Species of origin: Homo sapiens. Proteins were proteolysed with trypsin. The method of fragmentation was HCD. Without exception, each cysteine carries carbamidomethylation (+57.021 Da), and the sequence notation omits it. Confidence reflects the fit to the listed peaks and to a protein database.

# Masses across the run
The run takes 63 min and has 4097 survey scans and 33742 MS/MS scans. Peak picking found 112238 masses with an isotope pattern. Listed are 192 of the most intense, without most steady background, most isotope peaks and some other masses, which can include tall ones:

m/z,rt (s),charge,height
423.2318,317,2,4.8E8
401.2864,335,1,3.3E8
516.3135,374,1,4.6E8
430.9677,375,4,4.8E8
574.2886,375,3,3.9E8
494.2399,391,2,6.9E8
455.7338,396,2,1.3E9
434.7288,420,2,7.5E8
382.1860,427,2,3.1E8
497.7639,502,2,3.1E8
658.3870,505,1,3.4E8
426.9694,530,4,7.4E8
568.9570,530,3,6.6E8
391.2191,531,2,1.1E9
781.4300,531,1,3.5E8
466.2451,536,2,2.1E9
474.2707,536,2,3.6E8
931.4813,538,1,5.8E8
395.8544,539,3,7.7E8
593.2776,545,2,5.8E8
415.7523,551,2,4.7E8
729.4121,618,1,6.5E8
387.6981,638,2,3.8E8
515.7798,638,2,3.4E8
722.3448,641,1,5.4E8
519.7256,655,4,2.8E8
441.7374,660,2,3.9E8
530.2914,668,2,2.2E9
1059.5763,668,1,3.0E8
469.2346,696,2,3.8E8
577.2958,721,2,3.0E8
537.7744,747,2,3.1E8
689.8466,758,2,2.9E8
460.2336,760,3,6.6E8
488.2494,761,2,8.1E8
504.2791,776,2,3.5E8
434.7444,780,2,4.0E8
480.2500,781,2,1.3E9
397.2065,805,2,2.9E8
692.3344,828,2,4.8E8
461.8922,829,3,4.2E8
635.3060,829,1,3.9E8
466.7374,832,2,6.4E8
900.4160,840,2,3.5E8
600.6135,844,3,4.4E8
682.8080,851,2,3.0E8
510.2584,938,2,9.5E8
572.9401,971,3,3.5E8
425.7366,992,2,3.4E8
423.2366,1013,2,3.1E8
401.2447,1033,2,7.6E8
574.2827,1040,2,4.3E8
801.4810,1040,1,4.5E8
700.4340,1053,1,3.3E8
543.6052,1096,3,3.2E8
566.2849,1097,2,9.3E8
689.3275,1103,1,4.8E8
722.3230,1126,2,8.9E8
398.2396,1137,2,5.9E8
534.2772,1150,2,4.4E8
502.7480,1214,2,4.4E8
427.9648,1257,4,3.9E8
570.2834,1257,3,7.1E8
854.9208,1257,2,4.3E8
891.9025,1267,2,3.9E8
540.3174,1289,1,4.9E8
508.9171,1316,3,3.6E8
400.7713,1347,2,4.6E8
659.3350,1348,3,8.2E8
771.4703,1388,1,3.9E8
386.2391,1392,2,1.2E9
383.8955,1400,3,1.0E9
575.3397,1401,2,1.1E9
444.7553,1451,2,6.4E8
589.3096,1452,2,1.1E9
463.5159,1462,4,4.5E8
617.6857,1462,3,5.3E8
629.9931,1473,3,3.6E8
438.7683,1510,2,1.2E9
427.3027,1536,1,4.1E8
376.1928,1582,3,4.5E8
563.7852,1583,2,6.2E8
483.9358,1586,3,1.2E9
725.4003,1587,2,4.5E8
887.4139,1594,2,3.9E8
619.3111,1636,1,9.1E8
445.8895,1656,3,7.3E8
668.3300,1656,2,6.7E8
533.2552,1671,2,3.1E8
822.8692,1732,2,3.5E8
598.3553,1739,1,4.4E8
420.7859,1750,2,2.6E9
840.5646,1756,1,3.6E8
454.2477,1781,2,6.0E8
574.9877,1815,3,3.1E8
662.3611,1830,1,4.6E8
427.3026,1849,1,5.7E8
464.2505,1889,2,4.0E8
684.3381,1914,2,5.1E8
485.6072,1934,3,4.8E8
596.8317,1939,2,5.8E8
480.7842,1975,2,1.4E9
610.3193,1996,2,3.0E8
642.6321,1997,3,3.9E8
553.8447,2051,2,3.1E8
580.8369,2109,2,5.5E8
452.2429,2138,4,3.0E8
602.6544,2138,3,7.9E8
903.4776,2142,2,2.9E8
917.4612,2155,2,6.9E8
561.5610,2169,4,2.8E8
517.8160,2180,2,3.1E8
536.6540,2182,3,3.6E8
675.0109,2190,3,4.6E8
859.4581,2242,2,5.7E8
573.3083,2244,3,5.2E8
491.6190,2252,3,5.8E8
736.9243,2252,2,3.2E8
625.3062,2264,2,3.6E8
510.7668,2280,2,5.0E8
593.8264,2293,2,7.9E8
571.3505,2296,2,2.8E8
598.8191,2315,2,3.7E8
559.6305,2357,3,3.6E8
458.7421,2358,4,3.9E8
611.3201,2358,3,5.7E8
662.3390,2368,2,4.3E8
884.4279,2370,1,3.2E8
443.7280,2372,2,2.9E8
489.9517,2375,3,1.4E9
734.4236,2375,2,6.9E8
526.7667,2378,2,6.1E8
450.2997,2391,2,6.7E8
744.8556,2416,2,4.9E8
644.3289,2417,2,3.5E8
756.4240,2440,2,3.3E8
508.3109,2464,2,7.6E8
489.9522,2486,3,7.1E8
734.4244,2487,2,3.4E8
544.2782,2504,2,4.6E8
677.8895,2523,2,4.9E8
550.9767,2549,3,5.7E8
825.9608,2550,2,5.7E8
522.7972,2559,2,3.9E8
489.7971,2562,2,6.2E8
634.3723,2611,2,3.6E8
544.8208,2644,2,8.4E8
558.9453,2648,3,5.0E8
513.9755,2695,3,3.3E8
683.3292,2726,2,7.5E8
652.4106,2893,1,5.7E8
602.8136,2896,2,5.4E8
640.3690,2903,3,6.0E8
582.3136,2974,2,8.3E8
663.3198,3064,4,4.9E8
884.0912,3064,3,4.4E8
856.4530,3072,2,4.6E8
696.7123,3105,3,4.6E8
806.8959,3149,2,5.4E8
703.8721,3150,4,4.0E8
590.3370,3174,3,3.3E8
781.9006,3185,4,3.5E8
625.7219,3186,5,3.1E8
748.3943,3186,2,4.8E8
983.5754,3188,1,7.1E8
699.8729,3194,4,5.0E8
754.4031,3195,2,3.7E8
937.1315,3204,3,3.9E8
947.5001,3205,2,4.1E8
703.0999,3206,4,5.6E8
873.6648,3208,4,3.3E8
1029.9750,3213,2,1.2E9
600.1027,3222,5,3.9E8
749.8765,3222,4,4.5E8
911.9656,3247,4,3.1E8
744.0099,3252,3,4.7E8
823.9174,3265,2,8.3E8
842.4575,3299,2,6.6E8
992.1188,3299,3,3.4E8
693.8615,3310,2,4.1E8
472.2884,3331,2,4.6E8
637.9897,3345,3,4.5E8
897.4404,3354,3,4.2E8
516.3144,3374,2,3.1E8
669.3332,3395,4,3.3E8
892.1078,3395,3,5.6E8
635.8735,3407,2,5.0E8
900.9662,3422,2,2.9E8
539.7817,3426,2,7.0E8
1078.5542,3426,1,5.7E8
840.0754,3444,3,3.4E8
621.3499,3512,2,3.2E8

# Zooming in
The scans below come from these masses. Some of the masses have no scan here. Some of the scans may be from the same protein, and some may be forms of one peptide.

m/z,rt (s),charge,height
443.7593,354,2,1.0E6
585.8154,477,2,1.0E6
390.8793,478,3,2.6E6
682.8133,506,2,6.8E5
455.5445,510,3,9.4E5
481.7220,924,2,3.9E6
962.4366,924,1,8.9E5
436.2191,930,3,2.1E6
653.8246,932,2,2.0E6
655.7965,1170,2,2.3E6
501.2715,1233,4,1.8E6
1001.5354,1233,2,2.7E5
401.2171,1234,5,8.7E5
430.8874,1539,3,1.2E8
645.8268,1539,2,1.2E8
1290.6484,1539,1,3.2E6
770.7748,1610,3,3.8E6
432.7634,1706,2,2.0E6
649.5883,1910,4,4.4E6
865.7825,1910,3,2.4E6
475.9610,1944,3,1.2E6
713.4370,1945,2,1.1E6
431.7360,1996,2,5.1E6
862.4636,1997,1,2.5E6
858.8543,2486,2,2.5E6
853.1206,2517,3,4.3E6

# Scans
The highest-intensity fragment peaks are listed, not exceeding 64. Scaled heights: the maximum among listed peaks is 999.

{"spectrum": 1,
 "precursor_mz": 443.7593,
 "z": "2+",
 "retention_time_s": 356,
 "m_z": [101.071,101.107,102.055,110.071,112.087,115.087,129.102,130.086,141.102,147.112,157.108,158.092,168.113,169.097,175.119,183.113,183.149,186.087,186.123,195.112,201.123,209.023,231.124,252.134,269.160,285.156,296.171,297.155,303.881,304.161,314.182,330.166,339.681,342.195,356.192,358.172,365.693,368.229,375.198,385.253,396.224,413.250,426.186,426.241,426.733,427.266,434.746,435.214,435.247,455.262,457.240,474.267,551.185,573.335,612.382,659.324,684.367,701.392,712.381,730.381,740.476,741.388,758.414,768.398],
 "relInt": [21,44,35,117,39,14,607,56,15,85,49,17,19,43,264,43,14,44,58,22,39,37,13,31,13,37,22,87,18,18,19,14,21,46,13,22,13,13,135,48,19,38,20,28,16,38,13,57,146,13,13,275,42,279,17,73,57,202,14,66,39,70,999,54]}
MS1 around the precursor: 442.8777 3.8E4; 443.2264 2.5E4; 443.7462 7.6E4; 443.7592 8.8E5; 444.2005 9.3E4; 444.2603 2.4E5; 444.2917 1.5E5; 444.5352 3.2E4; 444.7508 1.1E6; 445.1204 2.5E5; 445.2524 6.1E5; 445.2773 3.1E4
Proposed peptide: KGQVVAER - 99%
Interpreted peaks: 101.07 = immonium Q; 101.11 = a1; 102.06 = immonium E; 112.09 = immonium R-NH3; 157.11 = y1-H2O; 158.09 = y1-NH3; 168.11 = b2-H2O; 169.10 = b2-NH3; 175.12 = y1; 186.09 = internal GQ; 186.12 = b2; 285.16 = internal GQV; 296.17 = b3-H2O; 297.16 = b3-NH3; 304.16 = y2; 314.18 = b3; 342.20 = y6-H2O^2; 358.17 = y3-NH3; 375.20 = y3; 385.25 = a4; 396.22 = b4-NH3; 413.25 = b4; 435.25 = parent-NH3^2; 457.24 = y4-NH3; 474.27 = y4; 573.34 = y5; 684.37 = y6-NH3; 701.39 = y6; 741.39 = y7-NH3; 758.41 = y7

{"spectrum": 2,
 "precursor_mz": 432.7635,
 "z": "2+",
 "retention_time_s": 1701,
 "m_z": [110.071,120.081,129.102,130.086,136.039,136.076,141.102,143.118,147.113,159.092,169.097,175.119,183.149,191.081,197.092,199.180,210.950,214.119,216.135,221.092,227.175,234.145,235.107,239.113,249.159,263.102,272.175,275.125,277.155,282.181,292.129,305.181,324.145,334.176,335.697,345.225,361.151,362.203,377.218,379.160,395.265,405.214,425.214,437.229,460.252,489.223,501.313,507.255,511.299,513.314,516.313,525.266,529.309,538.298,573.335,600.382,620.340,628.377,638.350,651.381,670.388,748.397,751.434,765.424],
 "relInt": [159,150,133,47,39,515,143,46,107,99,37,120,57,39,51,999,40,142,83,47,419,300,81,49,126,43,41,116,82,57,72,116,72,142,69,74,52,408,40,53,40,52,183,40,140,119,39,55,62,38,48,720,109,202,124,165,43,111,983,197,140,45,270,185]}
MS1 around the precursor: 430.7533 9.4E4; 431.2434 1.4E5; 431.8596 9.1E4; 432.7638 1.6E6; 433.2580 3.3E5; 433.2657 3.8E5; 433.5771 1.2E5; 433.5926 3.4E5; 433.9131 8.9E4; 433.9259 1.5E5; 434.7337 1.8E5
Proposed peptide: LLLYSQK - 75% or LLLSYGAK - 5% or something unlisted - 20%
Interpreted peaks under the best match: 129.10 = y1-H2O; 130.09 = y1-NH3; 136.08 = immonium Y; 147.11 = y1; 199.18 = a2; 227.18 = b2; 249.16 = internal LY-CO; 277.16 = internal LY; 361.15 = internal YSQ-H2O; 362.20 = y3; 379.16 = internal YSQ; 507.26 = y4-H2O; 525.27 = y4; 620.34 = y5-H2O; 638.35 = y5; 751.43 = y6

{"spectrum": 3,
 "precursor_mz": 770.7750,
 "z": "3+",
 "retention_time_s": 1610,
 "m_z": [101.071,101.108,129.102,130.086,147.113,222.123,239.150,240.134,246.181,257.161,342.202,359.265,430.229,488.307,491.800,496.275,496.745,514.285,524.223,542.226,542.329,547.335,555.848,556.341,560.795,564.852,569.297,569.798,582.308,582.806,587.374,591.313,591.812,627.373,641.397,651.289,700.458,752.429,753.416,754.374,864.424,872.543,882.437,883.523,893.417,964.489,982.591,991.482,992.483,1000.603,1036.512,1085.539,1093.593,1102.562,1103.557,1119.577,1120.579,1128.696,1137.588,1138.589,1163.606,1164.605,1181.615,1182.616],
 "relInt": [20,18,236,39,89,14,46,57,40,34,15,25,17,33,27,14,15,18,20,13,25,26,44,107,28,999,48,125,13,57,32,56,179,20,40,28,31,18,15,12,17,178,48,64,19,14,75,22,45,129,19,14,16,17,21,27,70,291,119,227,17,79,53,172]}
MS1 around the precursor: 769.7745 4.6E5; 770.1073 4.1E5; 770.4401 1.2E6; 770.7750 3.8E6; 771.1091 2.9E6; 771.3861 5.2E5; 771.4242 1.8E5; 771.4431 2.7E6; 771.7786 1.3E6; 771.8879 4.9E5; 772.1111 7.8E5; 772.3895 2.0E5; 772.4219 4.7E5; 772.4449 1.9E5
Proposed peptide: no peptide assigned

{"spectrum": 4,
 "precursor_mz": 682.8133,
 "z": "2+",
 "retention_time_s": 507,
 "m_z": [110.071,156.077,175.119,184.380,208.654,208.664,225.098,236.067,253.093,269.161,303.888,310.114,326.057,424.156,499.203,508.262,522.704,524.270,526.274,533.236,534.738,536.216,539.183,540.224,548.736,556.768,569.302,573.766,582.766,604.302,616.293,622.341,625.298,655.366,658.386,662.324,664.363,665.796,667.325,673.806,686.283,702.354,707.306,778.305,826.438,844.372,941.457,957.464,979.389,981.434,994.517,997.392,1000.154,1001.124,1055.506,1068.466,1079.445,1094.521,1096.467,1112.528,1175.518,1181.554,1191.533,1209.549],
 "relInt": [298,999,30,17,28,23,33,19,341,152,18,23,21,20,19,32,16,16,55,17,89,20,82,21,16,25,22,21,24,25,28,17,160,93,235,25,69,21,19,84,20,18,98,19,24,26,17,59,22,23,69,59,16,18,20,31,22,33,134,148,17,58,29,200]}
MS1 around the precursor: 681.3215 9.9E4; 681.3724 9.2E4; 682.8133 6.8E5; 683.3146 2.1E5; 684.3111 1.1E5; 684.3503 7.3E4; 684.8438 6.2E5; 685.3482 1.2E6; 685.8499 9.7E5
Proposed peptide: DHGNDKESNVLH - 99%
Interpreted peaks: 110.07 = immonium H; 156.08 = y1; 225.10 = a2; 253.09 = b2; 269.16 = y2; 310.11 = b3; 424.16 = b4; 499.20 = b9^2; 539.18 = b5; 540.22 = b10-NH3^2; 548.74 = b10^2; 556.77 = y10^2; 569.30 = y5; 616.29 = y11-H2O^2; 625.30 = y11^2; 673.81 = parent-H2O^2; 778.31 = b7-H2O; 826.44 = y7; 941.46 = y8; 979.39 = b9-H2O; 997.39 = b9; 1055.51 = y9; 1068.47 = a10; 1079.45 = b10-NH3; 1094.52 = y10-H2O; 1096.47 = b10; 1112.53 = y10; 1181.55 = a11; 1191.53 = b11-H2O; 1209.55 = b11

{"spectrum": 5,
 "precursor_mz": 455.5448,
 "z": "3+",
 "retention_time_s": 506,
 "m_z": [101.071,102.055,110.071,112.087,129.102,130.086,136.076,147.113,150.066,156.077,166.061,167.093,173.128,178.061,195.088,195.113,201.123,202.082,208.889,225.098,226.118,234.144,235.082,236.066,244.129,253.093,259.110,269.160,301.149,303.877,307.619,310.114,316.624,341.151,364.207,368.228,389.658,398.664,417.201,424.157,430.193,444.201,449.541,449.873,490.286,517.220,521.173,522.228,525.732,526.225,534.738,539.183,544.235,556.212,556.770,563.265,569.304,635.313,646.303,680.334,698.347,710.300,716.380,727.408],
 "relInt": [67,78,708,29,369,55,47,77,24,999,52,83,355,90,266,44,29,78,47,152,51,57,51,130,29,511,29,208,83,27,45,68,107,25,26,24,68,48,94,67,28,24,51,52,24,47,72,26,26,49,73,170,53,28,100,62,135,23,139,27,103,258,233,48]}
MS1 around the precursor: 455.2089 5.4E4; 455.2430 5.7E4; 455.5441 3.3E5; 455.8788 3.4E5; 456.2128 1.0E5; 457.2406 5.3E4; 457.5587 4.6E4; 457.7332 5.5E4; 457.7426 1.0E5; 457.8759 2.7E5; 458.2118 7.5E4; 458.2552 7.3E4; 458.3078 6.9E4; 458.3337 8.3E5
The same neutral mass as scan 4, at another charge and at about the same time. Shared peaks include that scan's b2, b3, b4, b5, y1, y2, y5 and y10^2.
Proposed peptide: DHGNDKESNVLH - 99%
Interpreted peaks: 102.06 = immonium E; 110.07 = immonium H; 156.08 = y1; 167.09 = internal HG-CO; 195.09 = internal HG; 202.08 = internal SN; 225.10 = a2; 235.08 = b2-H2O; 244.13 = internal DK; 253.09 = b2; 269.16 = y2; 301.15 = internal SNV; 310.11 = b3; 368.23 = y3; 389.66 = b7-H2O^2; 398.66 = b7^2; 417.20 = y11^3; 424.16 = b4; 430.19 = internal ESNV; 449.54 = parent-H2O^3; 449.87 = parent-NH3^3; 521.17 = b5-H2O; 539.18 = b5; 556.77 = y10^2; 569.30 = y5; 680.33 = y6-H2O; 698.35 = y6

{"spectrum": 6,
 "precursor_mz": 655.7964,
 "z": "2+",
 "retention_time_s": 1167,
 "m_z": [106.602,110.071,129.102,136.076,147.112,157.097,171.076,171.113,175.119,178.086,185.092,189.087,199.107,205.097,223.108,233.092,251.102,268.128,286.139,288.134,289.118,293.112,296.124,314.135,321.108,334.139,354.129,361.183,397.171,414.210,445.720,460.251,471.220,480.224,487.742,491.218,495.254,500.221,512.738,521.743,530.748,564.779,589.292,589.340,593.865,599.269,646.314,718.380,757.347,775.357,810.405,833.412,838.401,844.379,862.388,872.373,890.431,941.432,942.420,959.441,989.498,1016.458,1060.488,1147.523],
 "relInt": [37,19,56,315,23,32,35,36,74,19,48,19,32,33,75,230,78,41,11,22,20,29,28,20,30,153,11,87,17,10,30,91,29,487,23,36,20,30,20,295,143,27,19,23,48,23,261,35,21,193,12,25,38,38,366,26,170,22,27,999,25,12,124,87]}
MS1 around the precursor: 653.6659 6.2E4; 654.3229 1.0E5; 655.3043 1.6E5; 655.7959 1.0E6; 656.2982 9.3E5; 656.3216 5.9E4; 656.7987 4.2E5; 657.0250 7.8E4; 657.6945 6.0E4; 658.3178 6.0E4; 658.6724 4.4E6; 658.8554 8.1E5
Proposed peptide: YSTPSEGEVGER - 99%
Interpreted peaks: 129.10 = internal VG-CO; 136.08 = immonium Y; 157.10 = internal VG; 171.08 = internal ST-H2O; 171.11 = internal TP-CO; 175.12 = y1; 185.09 = internal PS; 189.09 = internal ST; 199.11 = internal TP; 223.11 = a2; 233.09 = b2-H2O; 251.10 = b2; 268.13 = internal STP-H2O; 286.14 = internal STP; 296.12 = internal PSE-H2O; 314.14 = internal PSE; 334.14 = b3-H2O; 361.18 = y3; 460.25 = y4; 471.22 = y9-H2O^2; 480.22 = y9^2; 521.74 = y10-H2O^2; 530.75 = y10^2; 589.29 = y5; 599.27 = internal PSEGEV; 646.31 = y6; 757.35 = y7-H2O; 775.36 = y7; 844.38 = y8-H2O; 862.39 = y8; 941.43 = y9-H2O; 942.42 = y9-NH3; 959.44 = y9; 1060.49 = y10; 1147.52 = y11

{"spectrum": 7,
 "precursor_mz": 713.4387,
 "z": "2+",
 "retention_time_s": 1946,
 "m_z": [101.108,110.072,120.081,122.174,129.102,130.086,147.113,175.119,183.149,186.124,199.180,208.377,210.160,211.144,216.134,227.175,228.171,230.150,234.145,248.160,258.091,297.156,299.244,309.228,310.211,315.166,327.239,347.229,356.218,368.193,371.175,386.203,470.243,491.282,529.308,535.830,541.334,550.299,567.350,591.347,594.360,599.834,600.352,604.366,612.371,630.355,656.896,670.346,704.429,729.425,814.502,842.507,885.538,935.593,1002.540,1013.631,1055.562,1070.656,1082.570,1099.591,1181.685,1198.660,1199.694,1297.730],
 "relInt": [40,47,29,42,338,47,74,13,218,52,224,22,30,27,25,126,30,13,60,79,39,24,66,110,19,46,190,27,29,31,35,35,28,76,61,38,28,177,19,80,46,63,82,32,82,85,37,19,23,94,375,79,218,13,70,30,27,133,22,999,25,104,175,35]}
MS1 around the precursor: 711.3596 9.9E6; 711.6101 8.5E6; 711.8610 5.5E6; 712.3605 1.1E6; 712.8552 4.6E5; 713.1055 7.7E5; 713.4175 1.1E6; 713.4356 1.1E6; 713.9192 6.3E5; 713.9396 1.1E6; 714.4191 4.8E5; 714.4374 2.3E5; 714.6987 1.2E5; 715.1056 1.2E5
Proposed peptide: LIEGKAPIISGVTK - 99%
Interpreted peaks: 101.11 = immonium K; 129.10 = y1-H2O; 130.09 = y1-NH3; 147.11 = y1; 199.18 = a2; 227.18 = b2; 230.15 = y2-H2O; 248.16 = y2; 297.16 = internal EGK-H2O; 315.17 = internal EGK; 347.23 = y3; 356.22 = b3; 386.20 = internal EGKA; 491.28 = y5; 535.83 = y11^2; 541.33 = b5; 567.35 = internal PIISGV; 591.35 = y12-H2O^2; 594.36 = b6-H2O; 600.35 = y12^2; 604.37 = y6; 612.37 = b6; 656.90 = y13^2; 704.43 = parent-H2O^2; 814.50 = y8; 885.54 = y9; 935.59 = b9; 1013.63 = y10; 1070.66 = y11; 1181.69 = y12-H2O; 1199.69 = y12

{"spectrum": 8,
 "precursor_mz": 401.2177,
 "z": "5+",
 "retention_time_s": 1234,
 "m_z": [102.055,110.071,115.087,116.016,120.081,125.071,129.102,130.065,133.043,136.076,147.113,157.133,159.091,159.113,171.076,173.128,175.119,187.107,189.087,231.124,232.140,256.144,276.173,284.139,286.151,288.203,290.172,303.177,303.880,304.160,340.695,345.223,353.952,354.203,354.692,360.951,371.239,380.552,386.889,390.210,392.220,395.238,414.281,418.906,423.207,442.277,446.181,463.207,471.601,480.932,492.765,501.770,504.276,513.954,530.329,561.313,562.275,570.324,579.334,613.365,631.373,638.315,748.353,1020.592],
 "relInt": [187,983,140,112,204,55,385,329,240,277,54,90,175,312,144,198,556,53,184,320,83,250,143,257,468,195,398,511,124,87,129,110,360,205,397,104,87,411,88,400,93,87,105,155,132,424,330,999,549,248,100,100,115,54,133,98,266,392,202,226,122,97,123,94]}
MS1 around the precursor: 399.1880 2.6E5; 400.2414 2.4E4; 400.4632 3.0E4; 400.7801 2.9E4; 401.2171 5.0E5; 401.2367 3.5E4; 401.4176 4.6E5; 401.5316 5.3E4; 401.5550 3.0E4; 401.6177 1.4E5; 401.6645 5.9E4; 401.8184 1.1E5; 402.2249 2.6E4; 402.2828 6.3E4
Proposed peptide: RITAHEALKHPWVCQR - 99%
Interpreted peaks: 102.06 = immonium E; 110.07 = immonium H; 133.04 = immonium C(cam); 159.09 = immonium W; 175.12 = y1; 256.14 = internal PW-CO; 284.14 = internal PW; 286.15 = y2-NH3; 290.17 = b5^2; 303.18 = y2; 354.69 = b6^2; 371.24 = b3; 390.21 = b7^2; 414.28 = a4; 418.91 = b11^3; 423.21 = y6^2; 442.28 = b4; 446.18 = y3-NH3; 463.21 = y3; 480.93 = b12^3; 513.95 = b13^3; 562.28 = y4; 570.32 = b10-H2O^2; 579.33 = b5; 748.35 = y5; 1020.59 = b9

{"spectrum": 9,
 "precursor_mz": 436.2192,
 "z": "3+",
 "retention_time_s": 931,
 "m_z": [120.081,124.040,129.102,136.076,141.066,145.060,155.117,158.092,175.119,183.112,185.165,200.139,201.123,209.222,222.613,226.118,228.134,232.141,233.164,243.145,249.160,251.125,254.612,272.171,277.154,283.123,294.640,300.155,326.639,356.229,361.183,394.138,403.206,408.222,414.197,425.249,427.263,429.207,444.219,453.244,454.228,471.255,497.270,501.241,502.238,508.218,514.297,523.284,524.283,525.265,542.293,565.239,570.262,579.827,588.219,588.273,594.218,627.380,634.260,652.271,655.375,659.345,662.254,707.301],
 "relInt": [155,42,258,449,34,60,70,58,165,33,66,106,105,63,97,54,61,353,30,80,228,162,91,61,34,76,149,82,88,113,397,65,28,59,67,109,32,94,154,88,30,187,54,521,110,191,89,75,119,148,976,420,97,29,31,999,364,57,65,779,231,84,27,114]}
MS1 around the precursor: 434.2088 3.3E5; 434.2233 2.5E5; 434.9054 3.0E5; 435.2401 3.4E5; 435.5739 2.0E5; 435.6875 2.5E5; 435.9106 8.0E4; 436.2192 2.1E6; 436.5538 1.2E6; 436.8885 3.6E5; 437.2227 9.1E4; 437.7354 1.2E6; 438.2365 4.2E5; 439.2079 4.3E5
Proposed peptide: KNIDALSGM[+15.9949]EGR - 99%
Interpreted peaks: 145.06 = internal SG; 158.09 = y1-NH3; 175.12 = y1; 183.11 = internal LS-H2O; 200.14 = internal NI-CO; 201.12 = internal LS; 222.61 = y4-CH4SO^2; 226.12 = b2-NH3; 228.13 = internal NI; 232.14 = y2; 243.15 = b2; 251.13 = y5-CH4SO^2; 254.61 = y4^2; 283.12 = y5^2; 294.64 = y6-CH4SO^2; 300.16 = internal IDA; 326.64 = y6^2; 356.23 = b3; 361.18 = y3; 414.20 = internal NIDA; 444.22 = y4-CH4SO; 453.24 = b4-H2O; 454.23 = b4-NH3; 471.26 = b4; 501.24 = y5-CH4SO; 508.22 = y4; 514.30 = a5; 524.28 = b5-H2O; 525.27 = b5-NH3; 542.29 = b5; 565.24 = y5; 588.27 = y6-CH4SO; 627.38 = a6; 634.26 = y6-H2O; 652.27 = y6; 655.38 = b6

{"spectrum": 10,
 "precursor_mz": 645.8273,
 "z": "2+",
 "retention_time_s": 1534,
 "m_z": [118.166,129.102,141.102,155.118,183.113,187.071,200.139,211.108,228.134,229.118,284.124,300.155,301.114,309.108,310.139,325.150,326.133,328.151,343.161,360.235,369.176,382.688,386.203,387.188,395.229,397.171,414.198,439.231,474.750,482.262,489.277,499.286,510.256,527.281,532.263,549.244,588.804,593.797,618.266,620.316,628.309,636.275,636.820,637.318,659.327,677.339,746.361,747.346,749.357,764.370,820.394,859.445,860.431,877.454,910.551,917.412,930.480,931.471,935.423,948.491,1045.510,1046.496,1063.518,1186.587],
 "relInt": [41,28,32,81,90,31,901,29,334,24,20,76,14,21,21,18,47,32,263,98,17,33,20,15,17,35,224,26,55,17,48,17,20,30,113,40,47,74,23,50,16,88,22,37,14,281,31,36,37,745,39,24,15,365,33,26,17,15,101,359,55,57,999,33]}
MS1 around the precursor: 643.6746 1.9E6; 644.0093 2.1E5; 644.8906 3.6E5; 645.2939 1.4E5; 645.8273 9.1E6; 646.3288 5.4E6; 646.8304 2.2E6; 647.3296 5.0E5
Proposed peptide: NIDALSGMEGRK - 99%
Interpreted peaks: 129.10 = y1-H2O; 187.07 = internal DA; 200.14 = a2; 211.11 = b2-NH3; 228.13 = b2; 229.12 = internal ID; 300.16 = internal IDA; 325.15 = b3-H2O; 326.13 = b3-NH3; 343.16 = b3; 360.24 = y3; 382.69 = y7^2; 386.20 = a4; 387.19 = internal DALS; 397.17 = b4-NH3; 414.20 = b4; 439.23 = y8^2; 474.75 = y9^2; 489.28 = y4; 499.29 = a5; 510.26 = b5-NH3; 527.28 = b5; 532.26 = y10^2; 588.80 = y11^2; 620.32 = y5; 636.82 = parent-H2O^2; 637.32 = parent-NH3^2; 659.33 = y6-H2O; 677.34 = y6; 746.36 = y7-H2O; 747.35 = y7-NH3; 764.37 = y7; 859.45 = y8-H2O; 860.43 = y8-NH3; 877.45 = y8; 930.48 = y9-H2O; 931.47 = y9-NH3; 948.49 = y9; 1045.51 = y10-H2O; 1046.50 = y10-NH3; 1063.52 = y10

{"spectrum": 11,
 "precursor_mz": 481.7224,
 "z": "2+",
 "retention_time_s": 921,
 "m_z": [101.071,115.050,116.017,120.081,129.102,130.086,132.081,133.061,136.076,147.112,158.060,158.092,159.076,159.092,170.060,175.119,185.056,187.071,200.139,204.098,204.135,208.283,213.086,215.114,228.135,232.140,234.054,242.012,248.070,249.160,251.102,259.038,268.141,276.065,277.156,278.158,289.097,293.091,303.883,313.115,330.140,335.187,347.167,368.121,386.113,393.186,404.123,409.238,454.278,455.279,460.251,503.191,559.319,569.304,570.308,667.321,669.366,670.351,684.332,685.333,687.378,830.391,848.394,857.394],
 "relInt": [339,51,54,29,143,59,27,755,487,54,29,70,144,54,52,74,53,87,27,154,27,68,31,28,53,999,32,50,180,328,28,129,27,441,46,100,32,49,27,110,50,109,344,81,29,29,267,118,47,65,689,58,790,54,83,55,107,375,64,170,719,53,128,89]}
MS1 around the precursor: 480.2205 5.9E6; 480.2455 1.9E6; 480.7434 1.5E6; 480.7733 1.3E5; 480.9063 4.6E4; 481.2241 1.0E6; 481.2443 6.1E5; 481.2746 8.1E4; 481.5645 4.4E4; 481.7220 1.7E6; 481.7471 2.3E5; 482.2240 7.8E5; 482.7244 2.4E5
Proposed peptide: DCQVIDGR - 99%
Interpreted peaks: 101.07 = immonium Q; 158.09 = y1-NH3; 175.12 = y1; 200.14 = internal QV-CO; 215.11 = y2-NH3; 228.14 = internal QV; 232.14 = y2; 248.07 = a2; 276.07 = b2; 289.10 = internal CQ; 330.14 = y3-NH3; 335.19 = y6-H2O^2; 347.17 = y3; 386.11 = b3-H2O; 404.12 = b3; 460.25 = y4; 503.19 = b4; 559.32 = y5; 669.37 = y6-H2O; 670.35 = y6-NH3; 687.38 = y6

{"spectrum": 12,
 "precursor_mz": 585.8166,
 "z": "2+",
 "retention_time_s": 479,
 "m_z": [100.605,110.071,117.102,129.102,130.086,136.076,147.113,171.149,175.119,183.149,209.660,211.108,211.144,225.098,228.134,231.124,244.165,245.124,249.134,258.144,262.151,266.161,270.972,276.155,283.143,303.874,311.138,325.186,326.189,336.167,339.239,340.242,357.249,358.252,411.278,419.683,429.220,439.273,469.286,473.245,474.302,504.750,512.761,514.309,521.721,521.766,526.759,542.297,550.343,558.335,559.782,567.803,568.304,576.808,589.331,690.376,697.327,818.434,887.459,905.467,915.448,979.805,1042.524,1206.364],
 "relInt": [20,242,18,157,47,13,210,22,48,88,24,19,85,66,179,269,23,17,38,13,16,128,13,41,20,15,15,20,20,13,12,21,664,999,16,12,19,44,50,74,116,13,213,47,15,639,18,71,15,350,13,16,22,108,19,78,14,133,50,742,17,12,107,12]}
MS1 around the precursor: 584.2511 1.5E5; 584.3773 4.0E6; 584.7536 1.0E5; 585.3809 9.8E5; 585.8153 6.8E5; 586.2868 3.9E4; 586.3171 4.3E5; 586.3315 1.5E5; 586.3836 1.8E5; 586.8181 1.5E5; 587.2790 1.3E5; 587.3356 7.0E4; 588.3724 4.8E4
Proposed peptide: KHSQTDLVSR - 99%
Interpreted peaks: 110.07 = immonium H; 175.12 = y1; 225.10 = internal HS; 245.12 = y2-NH3; 249.13 = b2-NH3; 262.15 = y2; 266.16 = b2; 336.17 = b3-NH3; 474.30 = y4; 512.76 = y9-H2O^2; 521.77 = y9^2; 576.81 = parent-H2O^2; 589.33 = y5; 690.38 = y6; 697.33 = b6; 818.43 = y7; 887.46 = y8-H2O; 905.47 = y8; 1042.52 = y9

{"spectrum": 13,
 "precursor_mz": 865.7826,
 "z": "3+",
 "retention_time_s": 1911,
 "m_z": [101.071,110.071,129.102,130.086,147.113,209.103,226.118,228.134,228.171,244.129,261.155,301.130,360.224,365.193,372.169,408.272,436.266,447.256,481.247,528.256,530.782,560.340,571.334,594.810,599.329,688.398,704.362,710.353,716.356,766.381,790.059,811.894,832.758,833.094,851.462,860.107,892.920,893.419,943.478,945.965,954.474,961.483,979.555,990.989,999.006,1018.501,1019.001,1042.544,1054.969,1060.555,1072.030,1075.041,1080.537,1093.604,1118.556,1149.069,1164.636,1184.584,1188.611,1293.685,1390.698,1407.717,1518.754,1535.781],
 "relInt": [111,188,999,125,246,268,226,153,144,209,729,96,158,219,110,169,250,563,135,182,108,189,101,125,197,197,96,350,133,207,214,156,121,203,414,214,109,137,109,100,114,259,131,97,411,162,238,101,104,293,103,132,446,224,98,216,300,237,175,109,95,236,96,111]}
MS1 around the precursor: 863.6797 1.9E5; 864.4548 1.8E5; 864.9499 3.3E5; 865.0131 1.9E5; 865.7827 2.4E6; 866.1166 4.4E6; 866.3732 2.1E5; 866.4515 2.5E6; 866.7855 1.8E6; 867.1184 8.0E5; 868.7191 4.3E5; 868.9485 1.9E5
Proposed peptide: VKAHYGGFTVQNEANKYQISVNK - 99%
Interpreted peaks: 101.07 = immonium Q; 110.07 = immonium H; 129.10 = y1-H2O; 130.09 = y1-NH3; 147.11 = y1; 209.10 = internal AH; 228.13 = internal VQ; 228.17 = b2; 244.13 = y2-NH3; 261.16 = y2; 301.13 = internal HY; 360.22 = y3; 372.17 = internal AHY; 408.27 = a4; 436.27 = b4; 447.26 = y4; 481.25 = b9^2; 530.78 = b10^2; 560.34 = y5; 571.33 = a5; 594.81 = b11^2; 599.33 = b5; 688.40 = y6; 704.36 = y12^2; 716.36 = b13^2; 766.38 = y20^3; 790.06 = y21^3; 832.76 = y22^3; 833.09 = y22^3 iso1; 851.46 = y7; 860.11 = parent-NH3^3; 943.48 = b9-H2O; 945.97 = b17-NH3^2; 954.47 = b17^2; 961.48 = b9; 979.56 = y8; 999.01 = y18^2; 1018.50 = b18^2; 1019.00 = b18^2 iso1; 1042.54 = b10-H2O; 1060.56 = b10; 1072.03 = y19-NH3^2; 1075.04 = b19^2; 1080.54 = y19^2; 1093.60 = y9; 1118.56 = b20^2; 1149.07 = y20^2; 1164.64 = y10; 1184.58 = y21^2; 1188.61 = b11; 1293.69 = y11; 1390.70 = y12-NH3; 1407.72 = y12; 1518.75 = y13-NH3; 1535.78 = y13

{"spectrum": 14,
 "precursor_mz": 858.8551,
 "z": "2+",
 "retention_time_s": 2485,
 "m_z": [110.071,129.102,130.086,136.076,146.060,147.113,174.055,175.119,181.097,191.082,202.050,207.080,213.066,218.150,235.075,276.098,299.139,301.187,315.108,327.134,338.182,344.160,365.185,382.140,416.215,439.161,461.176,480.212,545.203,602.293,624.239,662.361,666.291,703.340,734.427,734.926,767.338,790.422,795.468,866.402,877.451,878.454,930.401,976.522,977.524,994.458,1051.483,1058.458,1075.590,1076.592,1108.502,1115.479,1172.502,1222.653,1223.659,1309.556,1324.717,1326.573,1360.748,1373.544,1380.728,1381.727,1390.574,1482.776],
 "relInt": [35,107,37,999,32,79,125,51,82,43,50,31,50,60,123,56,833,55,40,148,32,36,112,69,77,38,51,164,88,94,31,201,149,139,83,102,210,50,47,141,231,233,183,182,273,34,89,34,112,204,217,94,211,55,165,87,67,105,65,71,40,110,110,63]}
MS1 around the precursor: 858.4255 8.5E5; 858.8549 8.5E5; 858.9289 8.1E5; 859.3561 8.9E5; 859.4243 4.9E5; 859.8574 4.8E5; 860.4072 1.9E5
Proposed peptide: YYW[+31.9898]GGQYTWDM[+15.9949]AK - 90%
Interpreted peaks: 129.10 = y1-H2O; 130.09 = y1-NH3; 136.08 = immonium Y; 147.11 = y1; 218.15 = y2; 276.10 = internal W[+31.9898]G; 299.14 = a2; 301.19 = y3-CH4SO; 327.13 = b2; 365.19 = y3; 382.14 = internal YW[+31.9898]; 416.22 = y4-CH4SO; 439.16 = internal YW[+31.9898]G; 461.18 = internal W[+31.9898]GGQ; 480.21 = y4; 545.20 = b3; 602.29 = y5-CH4SO; 666.29 = y5; 703.34 = y6-CH4SO; 767.34 = y6; 866.40 = y7-CH4SO; 930.40 = y7; 994.46 = y8-CH4SO; 1051.48 = y9-CH4SO; 1058.46 = y8; 1108.50 = y10-CH4SO; 1115.48 = y9; 1172.50 = y10; 1326.57 = y11-CH4SO; 1373.54 = y11-NH3; 1390.57 = y11

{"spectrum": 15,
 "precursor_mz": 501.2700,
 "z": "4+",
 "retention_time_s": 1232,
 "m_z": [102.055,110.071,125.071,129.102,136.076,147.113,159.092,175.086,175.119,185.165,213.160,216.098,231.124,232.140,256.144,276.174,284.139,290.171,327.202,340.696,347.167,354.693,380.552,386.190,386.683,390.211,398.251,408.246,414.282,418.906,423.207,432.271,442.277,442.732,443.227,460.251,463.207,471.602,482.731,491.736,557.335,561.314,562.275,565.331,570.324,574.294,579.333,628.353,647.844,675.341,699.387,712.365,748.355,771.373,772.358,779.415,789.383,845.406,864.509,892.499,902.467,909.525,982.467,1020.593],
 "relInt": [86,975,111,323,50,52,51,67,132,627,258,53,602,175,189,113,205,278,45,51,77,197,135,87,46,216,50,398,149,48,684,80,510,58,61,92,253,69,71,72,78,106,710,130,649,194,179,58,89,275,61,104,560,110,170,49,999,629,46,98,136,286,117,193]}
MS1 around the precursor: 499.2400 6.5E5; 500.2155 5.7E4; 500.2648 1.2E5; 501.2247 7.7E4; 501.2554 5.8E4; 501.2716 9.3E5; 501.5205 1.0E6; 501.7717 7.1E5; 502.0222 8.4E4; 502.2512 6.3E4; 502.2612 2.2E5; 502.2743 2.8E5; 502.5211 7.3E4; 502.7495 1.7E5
The same neutral mass as scan 8, at another charge and at about the same time. Recurring here: that scan's b7^2, b9, b11^3, y1, y3, y4, y5 and y6^2.
Proposed peptide: RITAHEALKHPWVCQR - 99%
Interpreted peaks: 102.06 = immonium E; 110.07 = immonium H; 159.09 = immonium W; 175.12 = y1; 256.14 = internal PW-CO; 284.14 = internal PW; 290.17 = b5^2; 354.69 = b6^2; 390.21 = b7^2; 414.28 = a4; 418.91 = b11^3; 423.21 = y6^2; 442.28 = b4; 463.21 = y3; 491.74 = y7^2; 562.28 = y4; 570.32 = b10-H2O^2; 579.33 = b5; 647.84 = y10^2; 712.37 = y11^2; 748.36 = y5; 779.42 = b7; 845.41 = y6; 864.51 = a8; 892.50 = b8; 982.47 = y7; 1020.59 = b9

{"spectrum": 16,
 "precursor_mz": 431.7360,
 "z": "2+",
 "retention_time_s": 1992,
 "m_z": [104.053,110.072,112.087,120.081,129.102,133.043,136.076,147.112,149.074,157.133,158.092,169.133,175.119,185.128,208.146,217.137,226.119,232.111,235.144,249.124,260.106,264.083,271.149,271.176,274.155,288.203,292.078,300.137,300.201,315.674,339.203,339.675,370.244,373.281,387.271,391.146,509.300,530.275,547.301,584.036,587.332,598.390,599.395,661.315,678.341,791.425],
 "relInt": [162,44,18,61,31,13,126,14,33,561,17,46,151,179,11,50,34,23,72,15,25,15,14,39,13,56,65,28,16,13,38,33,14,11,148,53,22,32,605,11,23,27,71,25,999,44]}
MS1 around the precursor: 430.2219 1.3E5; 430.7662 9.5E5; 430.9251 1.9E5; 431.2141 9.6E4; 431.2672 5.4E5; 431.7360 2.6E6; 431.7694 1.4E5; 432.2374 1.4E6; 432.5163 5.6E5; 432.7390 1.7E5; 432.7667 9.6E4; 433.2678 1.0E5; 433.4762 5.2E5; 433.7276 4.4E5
Proposed peptide: ALMCVLR - 99%
Interpreted peaks: 104.05 = immonium M; 112.09 = immonium R-NH3; 133.04 = immonium C(cam); 157.13 = a2; 158.09 = y1-NH3; 175.12 = y1; 185.13 = b2; 232.11 = internal CV-CO; 260.11 = internal CV; 264.08 = internal MC-CO; 271.18 = y2-NH3; 274.16 = y4^2; 288.20 = y2; 292.08 = internal MC; 339.68 = y5^2; 370.24 = y3-NH3; 387.27 = y3; 391.15 = internal MCV; 530.28 = y4-NH3; 547.30 = y4; 661.32 = y5-NH3; 678.34 = y5; 791.43 = y6

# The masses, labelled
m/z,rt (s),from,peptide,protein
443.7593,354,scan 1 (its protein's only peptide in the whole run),KGQVVAER,CORO6 (rests on one peptide)
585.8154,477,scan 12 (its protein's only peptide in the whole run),KHSQTDLVSR,TP53I11 (rests on one peptide)
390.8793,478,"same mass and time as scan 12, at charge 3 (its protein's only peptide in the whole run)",KHSQTDLVSR,TP53I11 (rests on one peptide)
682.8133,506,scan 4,DHGNDKESNVLH,MTIF3
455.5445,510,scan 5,DHGNDKESNVLH,MTIF3
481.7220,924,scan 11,DCQVIDGR,TPPP
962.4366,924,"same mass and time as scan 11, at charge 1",DCQVIDGR,TPPP
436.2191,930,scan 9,KNIDALSGM[+15.9949]EGR,TNNI3
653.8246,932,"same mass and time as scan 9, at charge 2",KNIDALSGM[+15.9949]EGR,TNNI3
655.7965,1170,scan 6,YSTPSEGEVGER,TTN
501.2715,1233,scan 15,RITAHEALKHPWVCQR,CAMK2B
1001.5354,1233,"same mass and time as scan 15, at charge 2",RITAHEALKHPWVCQR,CAMK2B
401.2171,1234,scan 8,RITAHEALKHPWVCQR,CAMK2B
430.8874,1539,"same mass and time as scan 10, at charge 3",NIDALSGMEGRK,TNNI3
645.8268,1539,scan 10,NIDALSGMEGRK,TNNI3
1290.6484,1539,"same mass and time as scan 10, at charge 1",NIDALSGMEGRK,TNNI3
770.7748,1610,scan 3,unknown,-
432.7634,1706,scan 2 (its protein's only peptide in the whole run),LLLYSQK (uncertain),"ABCA1, if the peptide is right (rests on one peptide)"
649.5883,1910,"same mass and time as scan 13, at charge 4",VKAHYGGFTVQNEANKYQISVNK,FGB
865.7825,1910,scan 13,VKAHYGGFTVQNEANKYQISVNK,FGB
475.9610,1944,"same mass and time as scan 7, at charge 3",LIEGKAPIISGVTK,TPPP
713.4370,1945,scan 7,LIEGKAPIISGVTK,TPPP
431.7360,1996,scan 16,ALMCVLR,MTIF3
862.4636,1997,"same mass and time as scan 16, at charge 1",ALMCVLR,MTIF3
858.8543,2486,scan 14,YYW[+31.9898]GGQYTWDM[+15.9949]AK,FGB
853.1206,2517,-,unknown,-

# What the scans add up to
- Scans 4, 5 and 16: 2 peptides of Translation initiation factor IF-3, mitochondrial (MTIF3, Q9H2K0). These scans cover residues 235-241 and 266-277 of its 278 residues.
- Scans 7 and 11: 2 peptides of Tubulin polymerization-promoting protein (TPPP, O94811). These scans cover residues 82-89 and 143-156 of its 219 residues.
- Scans 9 and 10: 2 peptides of Troponin I, cardiac muscle (TNNI3, P19429). These scans cover residues 193-205 of its 210 residues.
- Scans 13 and 14: 2 peptides of Fibrinogen beta chain (FGB, P02675). These scans cover residues 352-374 and 446-458 of its 491 residues.